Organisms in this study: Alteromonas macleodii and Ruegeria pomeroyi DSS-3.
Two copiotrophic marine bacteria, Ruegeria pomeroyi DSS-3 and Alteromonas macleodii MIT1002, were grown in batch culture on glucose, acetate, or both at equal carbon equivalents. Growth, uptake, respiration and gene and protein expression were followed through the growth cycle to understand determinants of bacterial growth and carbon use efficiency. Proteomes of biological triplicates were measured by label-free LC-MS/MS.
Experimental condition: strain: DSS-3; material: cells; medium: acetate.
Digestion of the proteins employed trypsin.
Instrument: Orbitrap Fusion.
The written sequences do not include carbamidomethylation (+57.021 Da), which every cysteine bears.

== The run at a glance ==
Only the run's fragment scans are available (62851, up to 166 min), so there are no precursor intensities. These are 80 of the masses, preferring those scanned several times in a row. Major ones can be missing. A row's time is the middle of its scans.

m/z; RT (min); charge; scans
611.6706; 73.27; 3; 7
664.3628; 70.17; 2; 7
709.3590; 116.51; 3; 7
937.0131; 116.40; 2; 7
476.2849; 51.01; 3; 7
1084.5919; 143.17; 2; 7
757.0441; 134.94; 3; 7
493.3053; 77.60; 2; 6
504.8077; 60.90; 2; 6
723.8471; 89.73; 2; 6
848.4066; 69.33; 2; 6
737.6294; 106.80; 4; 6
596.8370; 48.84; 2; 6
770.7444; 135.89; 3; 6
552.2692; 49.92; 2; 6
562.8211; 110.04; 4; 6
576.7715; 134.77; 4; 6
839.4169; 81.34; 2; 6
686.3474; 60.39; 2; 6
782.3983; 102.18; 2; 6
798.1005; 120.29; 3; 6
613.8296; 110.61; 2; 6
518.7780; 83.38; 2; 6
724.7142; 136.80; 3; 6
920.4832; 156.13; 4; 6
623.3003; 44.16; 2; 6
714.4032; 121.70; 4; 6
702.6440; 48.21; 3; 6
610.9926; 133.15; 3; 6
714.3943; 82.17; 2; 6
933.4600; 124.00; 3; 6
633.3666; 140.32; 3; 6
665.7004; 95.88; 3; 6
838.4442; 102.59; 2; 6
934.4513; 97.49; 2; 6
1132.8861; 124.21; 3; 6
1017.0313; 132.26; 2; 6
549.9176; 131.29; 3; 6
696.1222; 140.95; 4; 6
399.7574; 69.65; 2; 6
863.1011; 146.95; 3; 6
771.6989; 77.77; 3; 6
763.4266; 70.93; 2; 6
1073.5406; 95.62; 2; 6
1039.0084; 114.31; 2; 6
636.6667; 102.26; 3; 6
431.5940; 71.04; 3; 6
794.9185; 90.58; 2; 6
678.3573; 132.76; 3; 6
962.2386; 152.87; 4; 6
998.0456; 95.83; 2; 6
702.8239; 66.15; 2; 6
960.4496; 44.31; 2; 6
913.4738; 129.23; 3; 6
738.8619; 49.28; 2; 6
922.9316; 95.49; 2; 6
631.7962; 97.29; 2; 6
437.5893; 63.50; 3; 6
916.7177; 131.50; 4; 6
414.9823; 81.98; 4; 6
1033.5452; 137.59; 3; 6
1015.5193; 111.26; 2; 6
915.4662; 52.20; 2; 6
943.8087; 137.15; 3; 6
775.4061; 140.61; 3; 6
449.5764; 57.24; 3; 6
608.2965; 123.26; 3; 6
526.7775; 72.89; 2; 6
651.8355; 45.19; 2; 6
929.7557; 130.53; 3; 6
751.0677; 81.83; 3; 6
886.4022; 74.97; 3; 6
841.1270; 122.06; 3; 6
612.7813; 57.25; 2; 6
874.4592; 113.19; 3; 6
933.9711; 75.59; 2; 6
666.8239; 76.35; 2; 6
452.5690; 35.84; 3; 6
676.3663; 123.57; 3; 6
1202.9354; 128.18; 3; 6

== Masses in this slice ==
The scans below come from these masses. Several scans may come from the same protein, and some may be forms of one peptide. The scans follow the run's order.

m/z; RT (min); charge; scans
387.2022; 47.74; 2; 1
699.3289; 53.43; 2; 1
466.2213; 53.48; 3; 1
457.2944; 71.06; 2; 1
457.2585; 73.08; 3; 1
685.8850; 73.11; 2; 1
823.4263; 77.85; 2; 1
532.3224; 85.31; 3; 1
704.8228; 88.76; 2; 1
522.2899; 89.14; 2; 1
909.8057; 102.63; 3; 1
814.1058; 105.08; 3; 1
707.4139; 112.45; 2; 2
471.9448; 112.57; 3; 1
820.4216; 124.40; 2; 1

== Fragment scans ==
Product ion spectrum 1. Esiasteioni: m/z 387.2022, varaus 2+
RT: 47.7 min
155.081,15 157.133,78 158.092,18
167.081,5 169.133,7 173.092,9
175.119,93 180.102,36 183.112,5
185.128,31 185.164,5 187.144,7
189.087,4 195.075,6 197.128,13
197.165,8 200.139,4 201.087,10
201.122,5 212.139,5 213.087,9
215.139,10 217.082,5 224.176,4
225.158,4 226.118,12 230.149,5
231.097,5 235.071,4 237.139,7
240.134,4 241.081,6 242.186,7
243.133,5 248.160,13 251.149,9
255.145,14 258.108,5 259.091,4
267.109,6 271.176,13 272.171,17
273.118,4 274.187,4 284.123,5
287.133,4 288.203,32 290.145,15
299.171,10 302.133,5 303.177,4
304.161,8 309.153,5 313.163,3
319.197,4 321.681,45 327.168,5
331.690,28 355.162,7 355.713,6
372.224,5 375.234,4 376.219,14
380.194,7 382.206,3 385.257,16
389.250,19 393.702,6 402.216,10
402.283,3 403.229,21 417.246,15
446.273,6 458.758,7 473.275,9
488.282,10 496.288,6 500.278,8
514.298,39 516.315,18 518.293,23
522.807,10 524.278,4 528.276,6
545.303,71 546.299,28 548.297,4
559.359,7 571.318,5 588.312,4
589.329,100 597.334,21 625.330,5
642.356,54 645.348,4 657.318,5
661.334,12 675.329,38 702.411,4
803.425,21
Fragment ions: 175.119 y1, 288.203 y2, 417.246 y3, 488.282 y4, 545.303 y5, 642.356 y6, 321.681 y6^2, 158.092 y1-17, 271.176 y2-17, 528.276 y5-17, 625.330 y6-17, 226.118 PGA internal, 258.108 GAE internal, 355.162 PGAE internal
First choice: MPGAELR
Estimated confidence: secure

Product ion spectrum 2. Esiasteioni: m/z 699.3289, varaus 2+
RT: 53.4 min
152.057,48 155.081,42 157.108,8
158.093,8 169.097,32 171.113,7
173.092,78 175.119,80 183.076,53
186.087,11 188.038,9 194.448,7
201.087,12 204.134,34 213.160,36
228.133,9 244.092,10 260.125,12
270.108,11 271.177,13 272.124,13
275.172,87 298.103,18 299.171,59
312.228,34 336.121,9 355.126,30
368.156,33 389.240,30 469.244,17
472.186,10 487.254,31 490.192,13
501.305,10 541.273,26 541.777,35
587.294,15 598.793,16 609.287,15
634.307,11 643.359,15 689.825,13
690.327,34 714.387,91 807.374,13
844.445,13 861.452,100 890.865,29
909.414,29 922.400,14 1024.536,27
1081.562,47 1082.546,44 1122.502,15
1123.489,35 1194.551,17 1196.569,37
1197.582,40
Fragment ions: 204.134 y2, 275.172 y3, 487.254 y5, 643.359 y6, 714.387 y7, 861.452 y8, 1024.536 y9, 1081.562 y10, 541.273 y10^2, 1196.569 y11, 598.793 y11^2, 634.307 y12^2, 201.087 b2, 1122.502 b10, 469.244 y5-18, 844.445 y8-17, 183.076 b2-18, 298.103 b3-18, 355.126 b4-18, 173.092 a2, 689.825 p-18^2, 690.327 p-17^2, 244.092 ADG internal, 336.121 DGY internal, 541.777 y10^2 iso1, 1197.582 y11 iso1
First choice: EADGYFARPDAGK via the M+1 peak
Estimated confidence: secure

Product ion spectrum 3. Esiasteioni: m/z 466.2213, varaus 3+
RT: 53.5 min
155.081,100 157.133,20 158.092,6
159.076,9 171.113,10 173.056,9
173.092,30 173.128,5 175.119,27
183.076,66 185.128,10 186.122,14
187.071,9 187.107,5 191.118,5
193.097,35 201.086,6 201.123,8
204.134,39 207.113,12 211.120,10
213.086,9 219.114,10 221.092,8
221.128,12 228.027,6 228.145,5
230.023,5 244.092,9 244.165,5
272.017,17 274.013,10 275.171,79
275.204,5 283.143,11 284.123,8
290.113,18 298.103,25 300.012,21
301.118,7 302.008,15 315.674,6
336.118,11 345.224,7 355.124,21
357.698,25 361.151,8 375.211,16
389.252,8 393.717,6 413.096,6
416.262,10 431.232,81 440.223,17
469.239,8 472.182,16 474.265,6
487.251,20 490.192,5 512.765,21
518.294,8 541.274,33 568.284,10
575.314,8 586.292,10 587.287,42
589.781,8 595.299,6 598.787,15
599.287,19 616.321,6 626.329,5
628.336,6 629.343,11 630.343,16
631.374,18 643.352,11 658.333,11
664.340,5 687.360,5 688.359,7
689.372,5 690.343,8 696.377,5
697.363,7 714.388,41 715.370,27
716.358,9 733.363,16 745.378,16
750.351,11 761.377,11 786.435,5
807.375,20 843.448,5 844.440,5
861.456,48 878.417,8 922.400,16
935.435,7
Fragment ions: 204.134 y2, 275.171 y3, 487.251 y5, 643.352 y6, 714.388 y7, 357.698 y7^2, 861.456 y8, 431.232 y8^2, 512.765 y9^2, 541.274 y10^2, 598.787 y11^2, 201.086 b2, 186.122 y2-18, 187.107 y2-17, 469.239 y5-18, 626.329 y6-17, 696.377 y7-18, 697.363 y7-17, 843.448 y8-18, 589.781 y11-18^2, 183.076 b2-18, 298.103 b3-18, 355.124 b4-18, 173.092 a2, 244.092 ADG internal, 284.123 PDA internal, 336.118 DGY internal, 375.211 FAR internal, 440.223 ARPD internal, 599.287 y11^2 iso1
First choice: EADGYFARPDAGK
Estimated confidence: secure

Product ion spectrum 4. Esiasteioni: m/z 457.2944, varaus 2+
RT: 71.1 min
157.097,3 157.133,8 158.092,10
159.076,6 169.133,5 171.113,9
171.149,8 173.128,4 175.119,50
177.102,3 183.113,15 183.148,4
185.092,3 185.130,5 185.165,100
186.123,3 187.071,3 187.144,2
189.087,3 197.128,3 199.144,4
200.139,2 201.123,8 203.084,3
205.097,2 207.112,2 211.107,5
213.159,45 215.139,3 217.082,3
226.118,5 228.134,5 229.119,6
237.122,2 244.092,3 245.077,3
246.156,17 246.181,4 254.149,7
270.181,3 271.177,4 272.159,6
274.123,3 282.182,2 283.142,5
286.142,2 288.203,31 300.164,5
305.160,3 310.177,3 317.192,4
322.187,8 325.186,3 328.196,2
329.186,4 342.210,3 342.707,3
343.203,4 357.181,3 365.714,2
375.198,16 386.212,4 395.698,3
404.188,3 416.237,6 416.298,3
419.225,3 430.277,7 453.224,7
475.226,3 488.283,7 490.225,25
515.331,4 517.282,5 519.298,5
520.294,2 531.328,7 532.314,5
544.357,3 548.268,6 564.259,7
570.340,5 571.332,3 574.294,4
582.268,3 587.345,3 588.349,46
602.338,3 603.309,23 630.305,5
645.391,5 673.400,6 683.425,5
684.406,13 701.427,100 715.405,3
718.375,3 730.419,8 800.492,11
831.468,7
Fragment ions: 175.119 y1, 246.156 y2, 317.192 y3, 430.277 y4, 531.328 y5, 588.349 y6, 701.427 y7, 800.492 y8, 213.159 b2, 158.092 y1-17, 300.164 y3-17, 570.340 y6-18, 683.425 y7-18, 684.406 y7-17, 342.210 y7-18^2, 342.707 y7-17^2, 185.165 a2, 159.076 GT internal, 171.113 IG internal, 187.144 TL-28 internal, 197.128 TL-18 internal, 215.139 TL internal, 254.149 IGT-18 internal, 270.181 VIG internal, 272.159 IGT internal
First choice: IVIGTLAAR
Estimated confidence: secure

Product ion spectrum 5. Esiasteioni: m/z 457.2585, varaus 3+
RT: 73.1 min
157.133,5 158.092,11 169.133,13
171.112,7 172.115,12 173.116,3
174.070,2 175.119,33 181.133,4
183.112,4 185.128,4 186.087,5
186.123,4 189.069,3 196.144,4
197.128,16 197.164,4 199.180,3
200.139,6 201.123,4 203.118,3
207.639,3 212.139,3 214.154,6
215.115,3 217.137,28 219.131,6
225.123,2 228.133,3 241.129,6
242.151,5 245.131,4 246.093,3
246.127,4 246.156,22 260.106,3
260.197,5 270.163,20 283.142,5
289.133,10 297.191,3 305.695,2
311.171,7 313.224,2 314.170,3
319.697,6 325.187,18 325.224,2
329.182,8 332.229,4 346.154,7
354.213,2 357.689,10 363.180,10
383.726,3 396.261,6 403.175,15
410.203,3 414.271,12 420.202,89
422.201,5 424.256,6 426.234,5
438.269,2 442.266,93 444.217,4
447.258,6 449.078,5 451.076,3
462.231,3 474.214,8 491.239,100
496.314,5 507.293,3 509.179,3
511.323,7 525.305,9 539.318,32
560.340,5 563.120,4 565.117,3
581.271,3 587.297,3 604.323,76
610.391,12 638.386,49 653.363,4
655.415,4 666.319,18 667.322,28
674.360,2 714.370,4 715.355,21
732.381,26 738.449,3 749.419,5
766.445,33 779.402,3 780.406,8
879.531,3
Fragment ions: 175.119 y1, 363.180 y3, 420.202 y4, 491.239 y5, 604.323 y6, 732.381 y7, 200.139 b2, 329.182 b3, 442.266 b4, 539.318 b5, 270.163 b5^2, 638.386 b6, 319.697 b6^2, 766.445 b7, 383.726 b7^2, 879.531 b8, 158.092 y1-17, 289.133 y2-17, 346.154 y3-17, 403.175 y4-17, 474.214 y5-17, 587.297 y6-17, 715.355 y7-17, 183.112 b2-17, 311.171 b3-18, 424.256 b4-18, 749.419 b7-17, 414.271 a4, 511.323 a5, 610.391 a6, 738.449 a7, 157.133 LA-28 internal, 169.133 PV-28 internal, 185.128 LA internal, 186.087 AGG internal, 189.069 GM internal, 197.128 PV internal, 214.154 QL-28 internal, 228.133 VQ internal, 242.151 QL internal, 246.093 GGM internal, 314.170 AEI internal, 325.187 PVQ internal, 438.269 IPVQ internal
First choice: KAEIPVQLAGGMR
Estimated confidence: secure

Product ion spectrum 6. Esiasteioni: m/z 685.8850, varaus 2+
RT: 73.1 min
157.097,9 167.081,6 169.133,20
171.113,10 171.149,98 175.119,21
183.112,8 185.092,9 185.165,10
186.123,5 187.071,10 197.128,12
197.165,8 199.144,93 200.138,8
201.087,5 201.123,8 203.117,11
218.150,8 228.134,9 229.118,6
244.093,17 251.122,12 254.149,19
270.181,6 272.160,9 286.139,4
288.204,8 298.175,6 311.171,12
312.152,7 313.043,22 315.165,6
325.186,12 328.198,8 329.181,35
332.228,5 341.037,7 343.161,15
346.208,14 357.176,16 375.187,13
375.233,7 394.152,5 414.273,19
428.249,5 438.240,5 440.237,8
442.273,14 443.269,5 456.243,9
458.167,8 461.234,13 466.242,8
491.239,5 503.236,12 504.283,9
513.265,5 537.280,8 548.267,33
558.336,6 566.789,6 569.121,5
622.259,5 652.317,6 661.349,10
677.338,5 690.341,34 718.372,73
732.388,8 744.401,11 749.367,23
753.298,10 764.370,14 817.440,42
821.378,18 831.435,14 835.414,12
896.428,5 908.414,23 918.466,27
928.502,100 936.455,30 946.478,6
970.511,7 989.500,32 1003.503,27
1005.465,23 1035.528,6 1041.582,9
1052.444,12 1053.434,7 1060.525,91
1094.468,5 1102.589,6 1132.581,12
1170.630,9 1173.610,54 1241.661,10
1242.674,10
Fragment ions: 175.119 y1, 491.239 y5, 732.388 y7, 831.435 y8, 928.502 y9, 1041.582 y10, 1170.630 y11, 1241.661 y12, 200.138 b2, 329.181 b3, 442.273 b4, 456.243 y9-17^2, 183.112 b2-17, 311.171 b3-18, 312.152 b3-17, 414.273 a4, 1242.674 y12 iso1
First choice: KAEIPVQLAGGMR via the M+1 peak
Estimated confidence: secure

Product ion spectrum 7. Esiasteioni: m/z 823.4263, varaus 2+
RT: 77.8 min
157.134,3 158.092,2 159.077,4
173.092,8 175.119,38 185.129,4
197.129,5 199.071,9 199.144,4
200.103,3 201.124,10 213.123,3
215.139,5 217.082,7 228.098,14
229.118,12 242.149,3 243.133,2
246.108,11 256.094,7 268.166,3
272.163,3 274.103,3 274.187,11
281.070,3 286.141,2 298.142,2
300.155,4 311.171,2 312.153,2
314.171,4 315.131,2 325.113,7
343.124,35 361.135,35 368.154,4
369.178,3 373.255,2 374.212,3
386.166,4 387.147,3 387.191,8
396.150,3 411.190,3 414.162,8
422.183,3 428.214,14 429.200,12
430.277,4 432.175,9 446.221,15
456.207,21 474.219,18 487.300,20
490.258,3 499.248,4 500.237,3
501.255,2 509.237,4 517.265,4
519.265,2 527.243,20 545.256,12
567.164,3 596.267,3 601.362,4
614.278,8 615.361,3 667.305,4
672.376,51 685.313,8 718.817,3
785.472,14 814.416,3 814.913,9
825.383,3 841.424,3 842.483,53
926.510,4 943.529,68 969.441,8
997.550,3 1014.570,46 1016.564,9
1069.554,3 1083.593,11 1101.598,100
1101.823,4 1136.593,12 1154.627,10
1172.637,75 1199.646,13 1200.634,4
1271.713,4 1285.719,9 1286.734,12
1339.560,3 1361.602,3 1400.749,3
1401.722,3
Fragment ions: 175.119 y1, 274.187 y2, 373.255 y3, 430.277 y4, 487.300 y5, 615.361 y6, 672.376 y7, 842.483 y9, 943.529 y10, 1014.570 y11, 1101.598 y12, 1172.637 y13, 1285.719 y14, 1400.749 y15, 246.108 b3, 361.135 b4, 474.219 b5, 545.256 b6, 158.092 y1-17, 926.510 y10-17, 997.550 y11-17, 1083.593 y12-18, 1154.627 y13-18, 228.098 b3-18, 343.124 b4-18, 456.207 b5-18, 527.243 b6-18, 614.278 b7-18, 685.313 b8-18, 446.221 a5, 517.265 a6, 814.416 p-18^2, 814.913 p-17^2, 157.134 LA-28 internal, 159.077 GT internal, 173.092 AT internal, 185.129 LA internal, 199.071 TD-18 internal, 199.144 VV internal, 201.124 DL-28 internal, 217.082 TD internal, 229.118 DL internal, 256.094 GTD-18 internal, 272.163 LAS internal, 274.103 GTD internal, 300.155 DLA internal, 1286.734 y14 iso1
First choice: SGTDLASATGLGQGGVVR
Estimated confidence: secure

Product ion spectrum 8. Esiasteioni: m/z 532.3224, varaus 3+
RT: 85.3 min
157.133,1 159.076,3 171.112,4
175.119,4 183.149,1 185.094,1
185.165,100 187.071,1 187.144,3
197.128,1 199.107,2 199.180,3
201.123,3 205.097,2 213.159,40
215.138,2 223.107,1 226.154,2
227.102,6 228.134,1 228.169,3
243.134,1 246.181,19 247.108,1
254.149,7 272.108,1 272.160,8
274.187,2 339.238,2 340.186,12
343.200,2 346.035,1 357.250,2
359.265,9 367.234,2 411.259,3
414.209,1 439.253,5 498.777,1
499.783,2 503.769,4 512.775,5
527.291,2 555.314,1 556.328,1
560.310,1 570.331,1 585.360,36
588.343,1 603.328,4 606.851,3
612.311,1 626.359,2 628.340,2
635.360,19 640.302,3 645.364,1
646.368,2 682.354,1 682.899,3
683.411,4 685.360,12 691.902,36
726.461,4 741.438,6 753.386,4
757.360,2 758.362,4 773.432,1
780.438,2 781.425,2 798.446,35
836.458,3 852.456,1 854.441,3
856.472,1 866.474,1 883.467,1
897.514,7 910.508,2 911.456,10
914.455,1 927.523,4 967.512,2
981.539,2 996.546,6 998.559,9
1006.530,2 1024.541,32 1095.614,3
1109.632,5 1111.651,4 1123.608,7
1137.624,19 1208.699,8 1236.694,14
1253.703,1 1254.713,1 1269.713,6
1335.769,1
Relative to scan 4, this peptide measures about 681.37 Da heavier. Recurring here: that scan's b2. Shifted by that mass: that scan's y2 to 927.523 (y8 here), y3 to 998.559 (y9 here), y4 to 1111.651 (y10 here), y6 to 1269.713 (y12 here).
Fragment ions: 246.181 y2, 359.265 y3, 585.360 y5, 927.523 y8, 998.559 y9, 499.783 y9^2, 1111.651 y10, 556.328 y10^2, 606.851 y11^2, 1269.713 y12, 635.360 y12^2, 691.902 y13^2, 741.438 y14^2, 213.159 b2, 1236.694 b12, 228.169 y2-18, 981.539 y9-17, 626.359 y12-18^2, 682.899 y13-18^2, 185.165 a2, 1208.699 a12, 159.076 GT internal, 171.112 IG internal, 187.144 TL-28 internal, 197.128 TL-18 internal, 199.107 PE-28 internal, 215.138 TL internal, 227.102 PE internal, 243.134 EL internal, 254.149 IGT-18 internal, 272.160 IGT internal, 340.186 PEL internal, 414.209 AARD internal, 439.253 PELV internal
First choice: IVIGTLAARDPELVK
Estimated confidence: secure

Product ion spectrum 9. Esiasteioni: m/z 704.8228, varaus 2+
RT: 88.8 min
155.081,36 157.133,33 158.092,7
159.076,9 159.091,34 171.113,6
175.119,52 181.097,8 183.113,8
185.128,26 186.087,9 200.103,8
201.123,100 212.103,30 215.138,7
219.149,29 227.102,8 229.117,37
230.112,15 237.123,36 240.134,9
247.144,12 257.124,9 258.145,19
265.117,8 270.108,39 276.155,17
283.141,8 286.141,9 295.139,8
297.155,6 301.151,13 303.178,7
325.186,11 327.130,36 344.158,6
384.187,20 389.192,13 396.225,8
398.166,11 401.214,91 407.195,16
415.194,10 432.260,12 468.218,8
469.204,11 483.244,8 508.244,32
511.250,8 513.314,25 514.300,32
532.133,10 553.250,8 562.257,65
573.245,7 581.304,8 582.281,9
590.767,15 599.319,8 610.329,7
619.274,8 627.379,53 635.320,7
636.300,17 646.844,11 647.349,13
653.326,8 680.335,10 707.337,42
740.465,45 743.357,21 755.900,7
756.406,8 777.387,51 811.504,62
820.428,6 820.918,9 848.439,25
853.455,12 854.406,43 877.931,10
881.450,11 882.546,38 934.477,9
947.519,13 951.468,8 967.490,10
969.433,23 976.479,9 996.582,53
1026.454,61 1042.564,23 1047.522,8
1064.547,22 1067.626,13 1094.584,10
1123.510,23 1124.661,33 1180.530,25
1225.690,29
Fragment ions: 276.155 y2, 407.195 y3, 508.244 y4, 636.300 y5, 707.337 y6, 854.406 y7, 969.433 y8, 1026.454 y9, 1123.510 y10, 562.257 y10^2, 1180.530 y11, 590.767 y11^2, 229.117 b2, 286.141 b3, 619.274 y5-17, 553.250 y10-18^2, 201.123 a2, 258.145 a3, 212.103 GPG internal, 270.108 PGD internal, 283.141 AQT-18 internal, 301.151 AQT internal, 325.186 LGPG internal, 327.130 GPGD internal
First choice: DLGPGDFAQTMEK
Estimated confidence: secure
Probable second peptide in the scan: ALTGANAAILIPER (2+), giving 175.119 y1, 185.128 b2, 401.214 y3, 514.300 y4, 627.379 y5, 740.465 y6, 811.504 y7, 996.582 y9, 1067.626 y10, 1225.690 y12

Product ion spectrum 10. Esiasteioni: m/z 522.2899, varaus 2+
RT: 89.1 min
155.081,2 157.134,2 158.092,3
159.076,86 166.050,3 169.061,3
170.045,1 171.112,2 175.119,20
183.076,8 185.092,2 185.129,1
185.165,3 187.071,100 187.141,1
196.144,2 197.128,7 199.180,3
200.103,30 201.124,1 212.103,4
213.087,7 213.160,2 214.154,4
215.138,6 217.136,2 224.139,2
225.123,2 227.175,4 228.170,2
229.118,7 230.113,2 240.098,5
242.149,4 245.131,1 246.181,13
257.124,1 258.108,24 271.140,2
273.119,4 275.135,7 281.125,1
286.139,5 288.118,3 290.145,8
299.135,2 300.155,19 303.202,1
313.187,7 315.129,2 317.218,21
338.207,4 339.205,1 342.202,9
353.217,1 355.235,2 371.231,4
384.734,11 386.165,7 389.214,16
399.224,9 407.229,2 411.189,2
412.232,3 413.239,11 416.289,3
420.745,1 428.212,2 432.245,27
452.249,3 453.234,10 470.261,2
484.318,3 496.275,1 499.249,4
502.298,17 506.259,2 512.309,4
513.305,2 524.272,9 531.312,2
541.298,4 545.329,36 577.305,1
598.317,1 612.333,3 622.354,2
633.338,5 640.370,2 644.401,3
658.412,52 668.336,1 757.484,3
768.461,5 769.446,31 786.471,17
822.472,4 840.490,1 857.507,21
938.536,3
Fragment ions: 246.181 y2, 317.218 y3, 432.245 y4, 545.329 y5, 658.412 y6, 786.471 y7, 857.507 y8, 187.071 b2, 258.108 b3, 386.165 b4, 499.249 b5, 612.333 b6, 228.170 y2-18, 768.461 y7-18, 769.446 y7-17, 384.734 y7-18^2, 420.745 y8-17^2, 169.061 b2-18, 240.098 b3-18, 159.076 a2, 230.113 a3, 171.112 AV internal, 199.180 LL-28 internal, 200.103 AQ internal, 201.124 LD-28 internal, 214.154 QL-28 internal, 227.175 LL internal, 229.118 LD internal, 242.149 QL internal, 271.140 AAQ internal, 286.139 DAV internal, 300.155 LDA internal, 313.187 AQL internal, 342.202 LLD internal, 355.235 QLL internal, 399.224 LDAV internal, 413.239 LLDA internal, 470.261 QLLD internal
First choice: DAAQLLDAVK
Estimated confidence: secure
Probable second peptide in the scan: TGELLDLGVK (2+), giving 288.118 b3, 303.202 y3, 416.289 y4, 531.312 y5, 644.401 y6, 757.484 y7

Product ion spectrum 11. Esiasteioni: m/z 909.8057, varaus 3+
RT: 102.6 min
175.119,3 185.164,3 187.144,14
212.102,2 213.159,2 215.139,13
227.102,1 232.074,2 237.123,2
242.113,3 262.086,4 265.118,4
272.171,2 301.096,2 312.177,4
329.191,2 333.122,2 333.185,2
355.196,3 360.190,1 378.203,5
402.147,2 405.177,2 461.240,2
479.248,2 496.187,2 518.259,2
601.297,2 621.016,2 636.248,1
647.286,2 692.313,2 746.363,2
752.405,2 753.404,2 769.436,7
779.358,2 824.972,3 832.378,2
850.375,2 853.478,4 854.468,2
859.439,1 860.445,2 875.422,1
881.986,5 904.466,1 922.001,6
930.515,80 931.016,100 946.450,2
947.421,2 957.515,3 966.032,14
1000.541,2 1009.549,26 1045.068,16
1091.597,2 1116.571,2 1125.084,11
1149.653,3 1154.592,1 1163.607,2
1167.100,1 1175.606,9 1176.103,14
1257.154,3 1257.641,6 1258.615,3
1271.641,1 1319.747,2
Fragment ions: 175.119 y1, 272.171 y2, 329.191 y3, 769.436 y7, 824.972 y16^2, 853.478 y17^2, 881.986 y18^2, 930.515 y19^2, 966.032 y20^2, 1009.549 y21^2, 1045.068 y22^2, 1125.084 y23^2, 1175.606 y24^2, 215.139 b2, 378.203 b3, 479.248 b4, 752.405 y7-17, 1149.653 y11-17, 1319.747 y13-17, 922.001 y19-17^2, 957.515 y20-17^2, 1000.541 y21-18^2, 1116.571 y23-17^2, 1167.100 y24-17^2, 360.190 b3-18, 461.240 b4-18, 692.313 b6-18, 850.375 b8-18, 947.421 b9-18, 187.144 a2, 212.102 PGG internal, 232.074 CA internal, 237.123 YT-28 internal, 242.113 GPS internal, 262.086 TC internal, 265.118 YT internal, 333.122 TCA internal, 496.187 YTCA internal, 931.016 y19^2 iso1, 1176.103 y24^2 iso1
First choice: TLYTCASAPGGPSQGIGALRPPVFGPR
Estimated confidence: secure

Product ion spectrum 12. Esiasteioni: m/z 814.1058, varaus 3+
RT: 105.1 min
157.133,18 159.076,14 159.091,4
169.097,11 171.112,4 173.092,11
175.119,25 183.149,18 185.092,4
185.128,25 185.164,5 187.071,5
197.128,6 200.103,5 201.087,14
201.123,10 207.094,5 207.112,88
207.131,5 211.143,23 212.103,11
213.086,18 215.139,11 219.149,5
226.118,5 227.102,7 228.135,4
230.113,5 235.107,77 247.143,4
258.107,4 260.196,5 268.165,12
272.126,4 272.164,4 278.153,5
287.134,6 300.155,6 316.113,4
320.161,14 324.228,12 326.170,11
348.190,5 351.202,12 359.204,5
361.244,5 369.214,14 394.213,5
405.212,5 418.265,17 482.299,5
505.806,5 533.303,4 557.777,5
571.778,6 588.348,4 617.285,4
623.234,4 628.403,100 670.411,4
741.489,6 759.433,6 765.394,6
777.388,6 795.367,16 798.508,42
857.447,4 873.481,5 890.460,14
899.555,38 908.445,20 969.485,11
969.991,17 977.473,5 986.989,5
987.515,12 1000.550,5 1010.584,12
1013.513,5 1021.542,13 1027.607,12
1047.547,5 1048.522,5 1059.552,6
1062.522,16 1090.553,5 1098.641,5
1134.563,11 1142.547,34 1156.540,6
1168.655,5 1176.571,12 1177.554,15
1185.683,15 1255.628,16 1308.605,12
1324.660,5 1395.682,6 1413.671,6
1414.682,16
Fragment ions: 260.196 y2, 361.244 y3, 418.265 y4, 628.403 y6, 741.489 y7, 798.508 y8, 899.555 y9, 1027.607 y10, 1098.641 y11, 1185.683 y12, 235.107 b2, 348.190 b3, 405.212 b4, 1013.513 b9, 1142.547 b10, 571.778 b10^2, 1255.628 b11, 201.123 y4-17^2, 1010.584 y10-17, 1168.655 y12-17, 1324.660 b12-18, 1395.682 b13-18, 207.112 a2, 159.076 SA internal, 171.112 LG internal, 183.149 LP-28 internal, 187.071 GE internal, 197.128 LT-18 internal, 200.103 AQ internal, 211.143 LP internal, 212.103 QT-18 internal, 215.139 LT internal, 230.113 QT internal, 258.107 QE internal, 268.165 GLP internal, 287.134 SAQ internal, 300.155 LGE internal, 324.228 LPL internal, 369.214 TGLP internal, 482.299 PLGTI internal
First choice: AYLGELTHQEISAQTGLPLGTIK
Estimated confidence: secure

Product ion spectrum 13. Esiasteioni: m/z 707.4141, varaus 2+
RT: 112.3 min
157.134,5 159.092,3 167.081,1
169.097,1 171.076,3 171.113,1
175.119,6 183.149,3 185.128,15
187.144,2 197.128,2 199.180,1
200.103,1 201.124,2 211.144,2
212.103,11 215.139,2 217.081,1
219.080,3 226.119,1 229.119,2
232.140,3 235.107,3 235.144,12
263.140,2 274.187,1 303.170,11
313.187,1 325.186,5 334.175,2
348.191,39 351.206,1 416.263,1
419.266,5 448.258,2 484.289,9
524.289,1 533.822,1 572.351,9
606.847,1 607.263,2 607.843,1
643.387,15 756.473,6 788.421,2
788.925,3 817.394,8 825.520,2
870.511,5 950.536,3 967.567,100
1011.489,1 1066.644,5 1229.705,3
Fragment ions: 175.119 y1, 232.140 y2, 572.351 y6, 643.387 y7, 756.473 y8, 870.511 y9, 967.567 y10, 484.289 y10^2, 1066.644 y11, 533.822 y11^2, 1229.705 y12, 185.128 b2, 348.191 b3, 950.536 y10-17, 157.134 a2, 197.128 VP internal, 200.103 AGA internal, 212.103 PN internal, 235.107 AY internal, 235.144 YV-28 internal, 263.140 YV internal, 313.187 IAGA internal, 325.186 PNI internal, 334.175 AYV internal
First choice: LAYVPNIAGALVGR
Estimated confidence: secure

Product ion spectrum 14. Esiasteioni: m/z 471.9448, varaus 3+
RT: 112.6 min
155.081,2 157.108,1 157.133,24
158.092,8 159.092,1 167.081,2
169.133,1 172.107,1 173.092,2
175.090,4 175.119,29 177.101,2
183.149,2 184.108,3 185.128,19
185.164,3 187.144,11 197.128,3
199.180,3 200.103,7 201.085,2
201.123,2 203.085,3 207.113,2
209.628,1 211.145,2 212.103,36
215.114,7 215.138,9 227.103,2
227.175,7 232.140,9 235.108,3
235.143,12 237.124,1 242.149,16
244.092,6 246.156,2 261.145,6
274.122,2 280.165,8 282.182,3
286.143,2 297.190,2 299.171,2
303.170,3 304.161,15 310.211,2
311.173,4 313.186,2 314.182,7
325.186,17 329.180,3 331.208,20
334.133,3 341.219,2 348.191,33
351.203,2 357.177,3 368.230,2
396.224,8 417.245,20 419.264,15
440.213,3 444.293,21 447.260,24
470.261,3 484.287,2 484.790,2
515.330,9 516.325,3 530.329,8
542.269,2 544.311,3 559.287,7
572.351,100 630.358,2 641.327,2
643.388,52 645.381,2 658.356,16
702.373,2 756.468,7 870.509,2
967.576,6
Same neutral mass as scan 13, at another charge and at about the same time. Shared peaks include scan 13's b3, y1, y2, y6, y7, y8, y9 and y10^2.
Fragment ions: 175.119 y1, 232.140 y2, 331.208 y3, 444.293 y4, 515.330 y5, 572.351 y6, 643.388 y7, 756.468 y8, 870.509 y9, 484.287 y10^2, 185.128 b2, 348.191 b3, 447.260 b4, 544.311 b5, 658.356 b6, 157.108 y1-18, 158.092 y1-17, 215.114 y2-17, 314.182 y3-17, 641.327 b6-17, 157.133 a2, 419.264 a4, 630.358 a6, 169.133 VP-28 internal, 184.108 PN-28 internal, 197.128 VP internal, 200.103 AGA internal, 207.113 AY-28 internal, 212.103 PN internal, 235.108 AY internal, 242.149 IAG internal, 299.171 NIA internal, 311.173 VPN internal, 313.186 IAGA internal, 325.186 PNI internal, 341.219 GALV internal, 396.224 PNIA internal, 484.790 y10^2 iso1
First choice: LAYVPNIAGALVGR
Estimated confidence: secure

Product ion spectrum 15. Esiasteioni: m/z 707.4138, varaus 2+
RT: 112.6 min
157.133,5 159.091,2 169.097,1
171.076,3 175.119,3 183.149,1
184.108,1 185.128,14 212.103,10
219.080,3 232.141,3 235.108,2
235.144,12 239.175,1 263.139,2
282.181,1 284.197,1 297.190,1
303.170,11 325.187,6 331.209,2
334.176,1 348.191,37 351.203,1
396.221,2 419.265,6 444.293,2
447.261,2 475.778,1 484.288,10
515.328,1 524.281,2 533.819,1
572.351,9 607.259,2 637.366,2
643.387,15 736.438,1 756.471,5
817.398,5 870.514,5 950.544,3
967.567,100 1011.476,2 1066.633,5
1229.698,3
The same neutral mass as scan 14, in a different charge state and at about the same time. Shared peaks include scan 14's y3, y4, y5, y6, y7, y8, y9 and y10^2.
Fragment ions: 175.119 y1, 232.141 y2, 331.209 y3, 444.293 y4, 515.328 y5, 572.351 y6, 643.387 y7, 756.471 y8, 870.514 y9, 967.567 y10, 484.288 y10^2, 1066.633 y11, 533.819 y11^2, 1229.698 y12, 185.128 b2, 348.191 b3, 447.261 b4, 950.544 y10-17, 475.778 y10-17^2, 157.133 a2, 419.265 a4, 184.108 PN-28 internal, 212.103 PN internal, 235.108 AY internal, 235.144 YV-28 internal, 263.139 YV internal, 284.197 ALV internal, 325.187 PNI internal, 334.176 AYV internal, 396.221 PNIA internal, 524.281 PNIAGA internal
First choice: LAYVPNIAGALVGR
Estimated confidence: secure

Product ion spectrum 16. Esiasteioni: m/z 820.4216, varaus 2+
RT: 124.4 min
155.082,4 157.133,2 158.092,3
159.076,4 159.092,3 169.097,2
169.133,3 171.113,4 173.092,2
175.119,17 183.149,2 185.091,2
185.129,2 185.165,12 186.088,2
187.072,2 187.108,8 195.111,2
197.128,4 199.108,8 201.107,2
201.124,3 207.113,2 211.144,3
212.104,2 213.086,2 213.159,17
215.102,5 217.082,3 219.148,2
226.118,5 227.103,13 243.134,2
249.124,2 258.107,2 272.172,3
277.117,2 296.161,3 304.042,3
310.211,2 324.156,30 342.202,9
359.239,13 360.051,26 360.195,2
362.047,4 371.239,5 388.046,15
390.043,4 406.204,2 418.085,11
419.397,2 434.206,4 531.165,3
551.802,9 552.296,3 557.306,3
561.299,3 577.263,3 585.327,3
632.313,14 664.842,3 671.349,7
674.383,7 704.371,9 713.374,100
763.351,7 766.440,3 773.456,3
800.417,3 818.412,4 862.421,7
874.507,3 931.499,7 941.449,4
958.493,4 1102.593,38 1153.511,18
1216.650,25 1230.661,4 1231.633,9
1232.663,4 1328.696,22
Fragment ions: 175.119 y1, 359.239 y3, 561.299 y5, 674.383 y6, 773.456 y7, 874.507 y8, 1102.593 y10, 551.802 y10^2, 1231.633 y11, 1328.696 y12, 664.842 y12^2, 713.374 y13^2, 215.102 b2, 158.092 y1-17, 704.371 y13-18^2, 187.108 a2, 157.133 LA-28 internal, 169.133 VP-28 internal, 185.129 LA internal, 185.165 VL-28 internal, 195.111 PP internal, 197.128 VP internal, 199.108 PE-28 internal, 201.124 TV internal, 213.159 VL internal, 227.103 PE internal, 324.156 PPE internal
First choice: DVPPEPMTVLSDLAR
Estimated confidence: secure
Probable second peptide in the scan: AGAAYIPPGPYPMSILVMGGSQGAR (3+), giving 434.206 b5, 632.313 y7, 763.351 y8, 862.421 y9

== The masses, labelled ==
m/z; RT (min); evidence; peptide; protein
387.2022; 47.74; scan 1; MPGAELR; DNA-directed DNA polymerase (Q5LMX8)
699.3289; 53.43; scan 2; EADGYFARPDAGK via the M+1 peak; DNA-directed DNA polymerase (Q5LMX8)
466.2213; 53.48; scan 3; EADGYFARPDAGK; DNA-directed DNA polymerase (Q5LMX8)
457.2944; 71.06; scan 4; IVIGTLAAR; hisA2
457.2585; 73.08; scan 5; KAEIPVQLAGGMR; hisA2
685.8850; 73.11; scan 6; KAEIPVQLAGGMR via the M+1 peak; hisA2
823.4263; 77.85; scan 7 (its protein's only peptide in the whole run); SGTDLASATGLGQGGVVR; soeC (rests on one peptide)
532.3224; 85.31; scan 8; IVIGTLAARDPELVK; hisA2
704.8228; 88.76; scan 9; DLGPGDFAQTMEK; DNA-directed DNA polymerase (Q5LMX8)
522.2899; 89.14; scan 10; DAAQLLDAVK; DNA-directed DNA polymerase (Q5LMX8)
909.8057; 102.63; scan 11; TLYTCASAPGGPSQGIGALRPPVFGPR; DNA-directed DNA polymerase (Q5LMX8)
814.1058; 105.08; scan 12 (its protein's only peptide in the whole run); AYLGELTHQEISAQTGLPLGTIK; RNA polymerase sigma factor (Q5LTD6) (rests on one peptide)
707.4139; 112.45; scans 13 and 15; LAYVPNIAGALVGR; hisA2
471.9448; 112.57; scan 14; LAYVPNIAGALVGR; hisA2
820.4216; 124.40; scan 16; DVPPEPMTVLSDLAR; DNA-directed DNA polymerase (Q5LMX8)

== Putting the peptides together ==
- Scans 1, 2, 3, 9, 10, 11 and 16: 6 peptides of DNA-directed DNA polymerase (SPO3434, Q5LMX8). These scans cover residues 7-19, 57-63, 65-74, 161-188 and 259-285 of its 342 residues.
- Scans 4, 5, 6, 8, 13, 14 and 15: 4 peptides of 1-(5-phosphoribosyl)-5-[(5-phosphoribosylamino)methylideneamino] imidazole-4-carboxamide isomerase 2 (hisA2, Q5LR59). These scans cover residues 71-83, 99-113 and 207-220 of its 247 residues.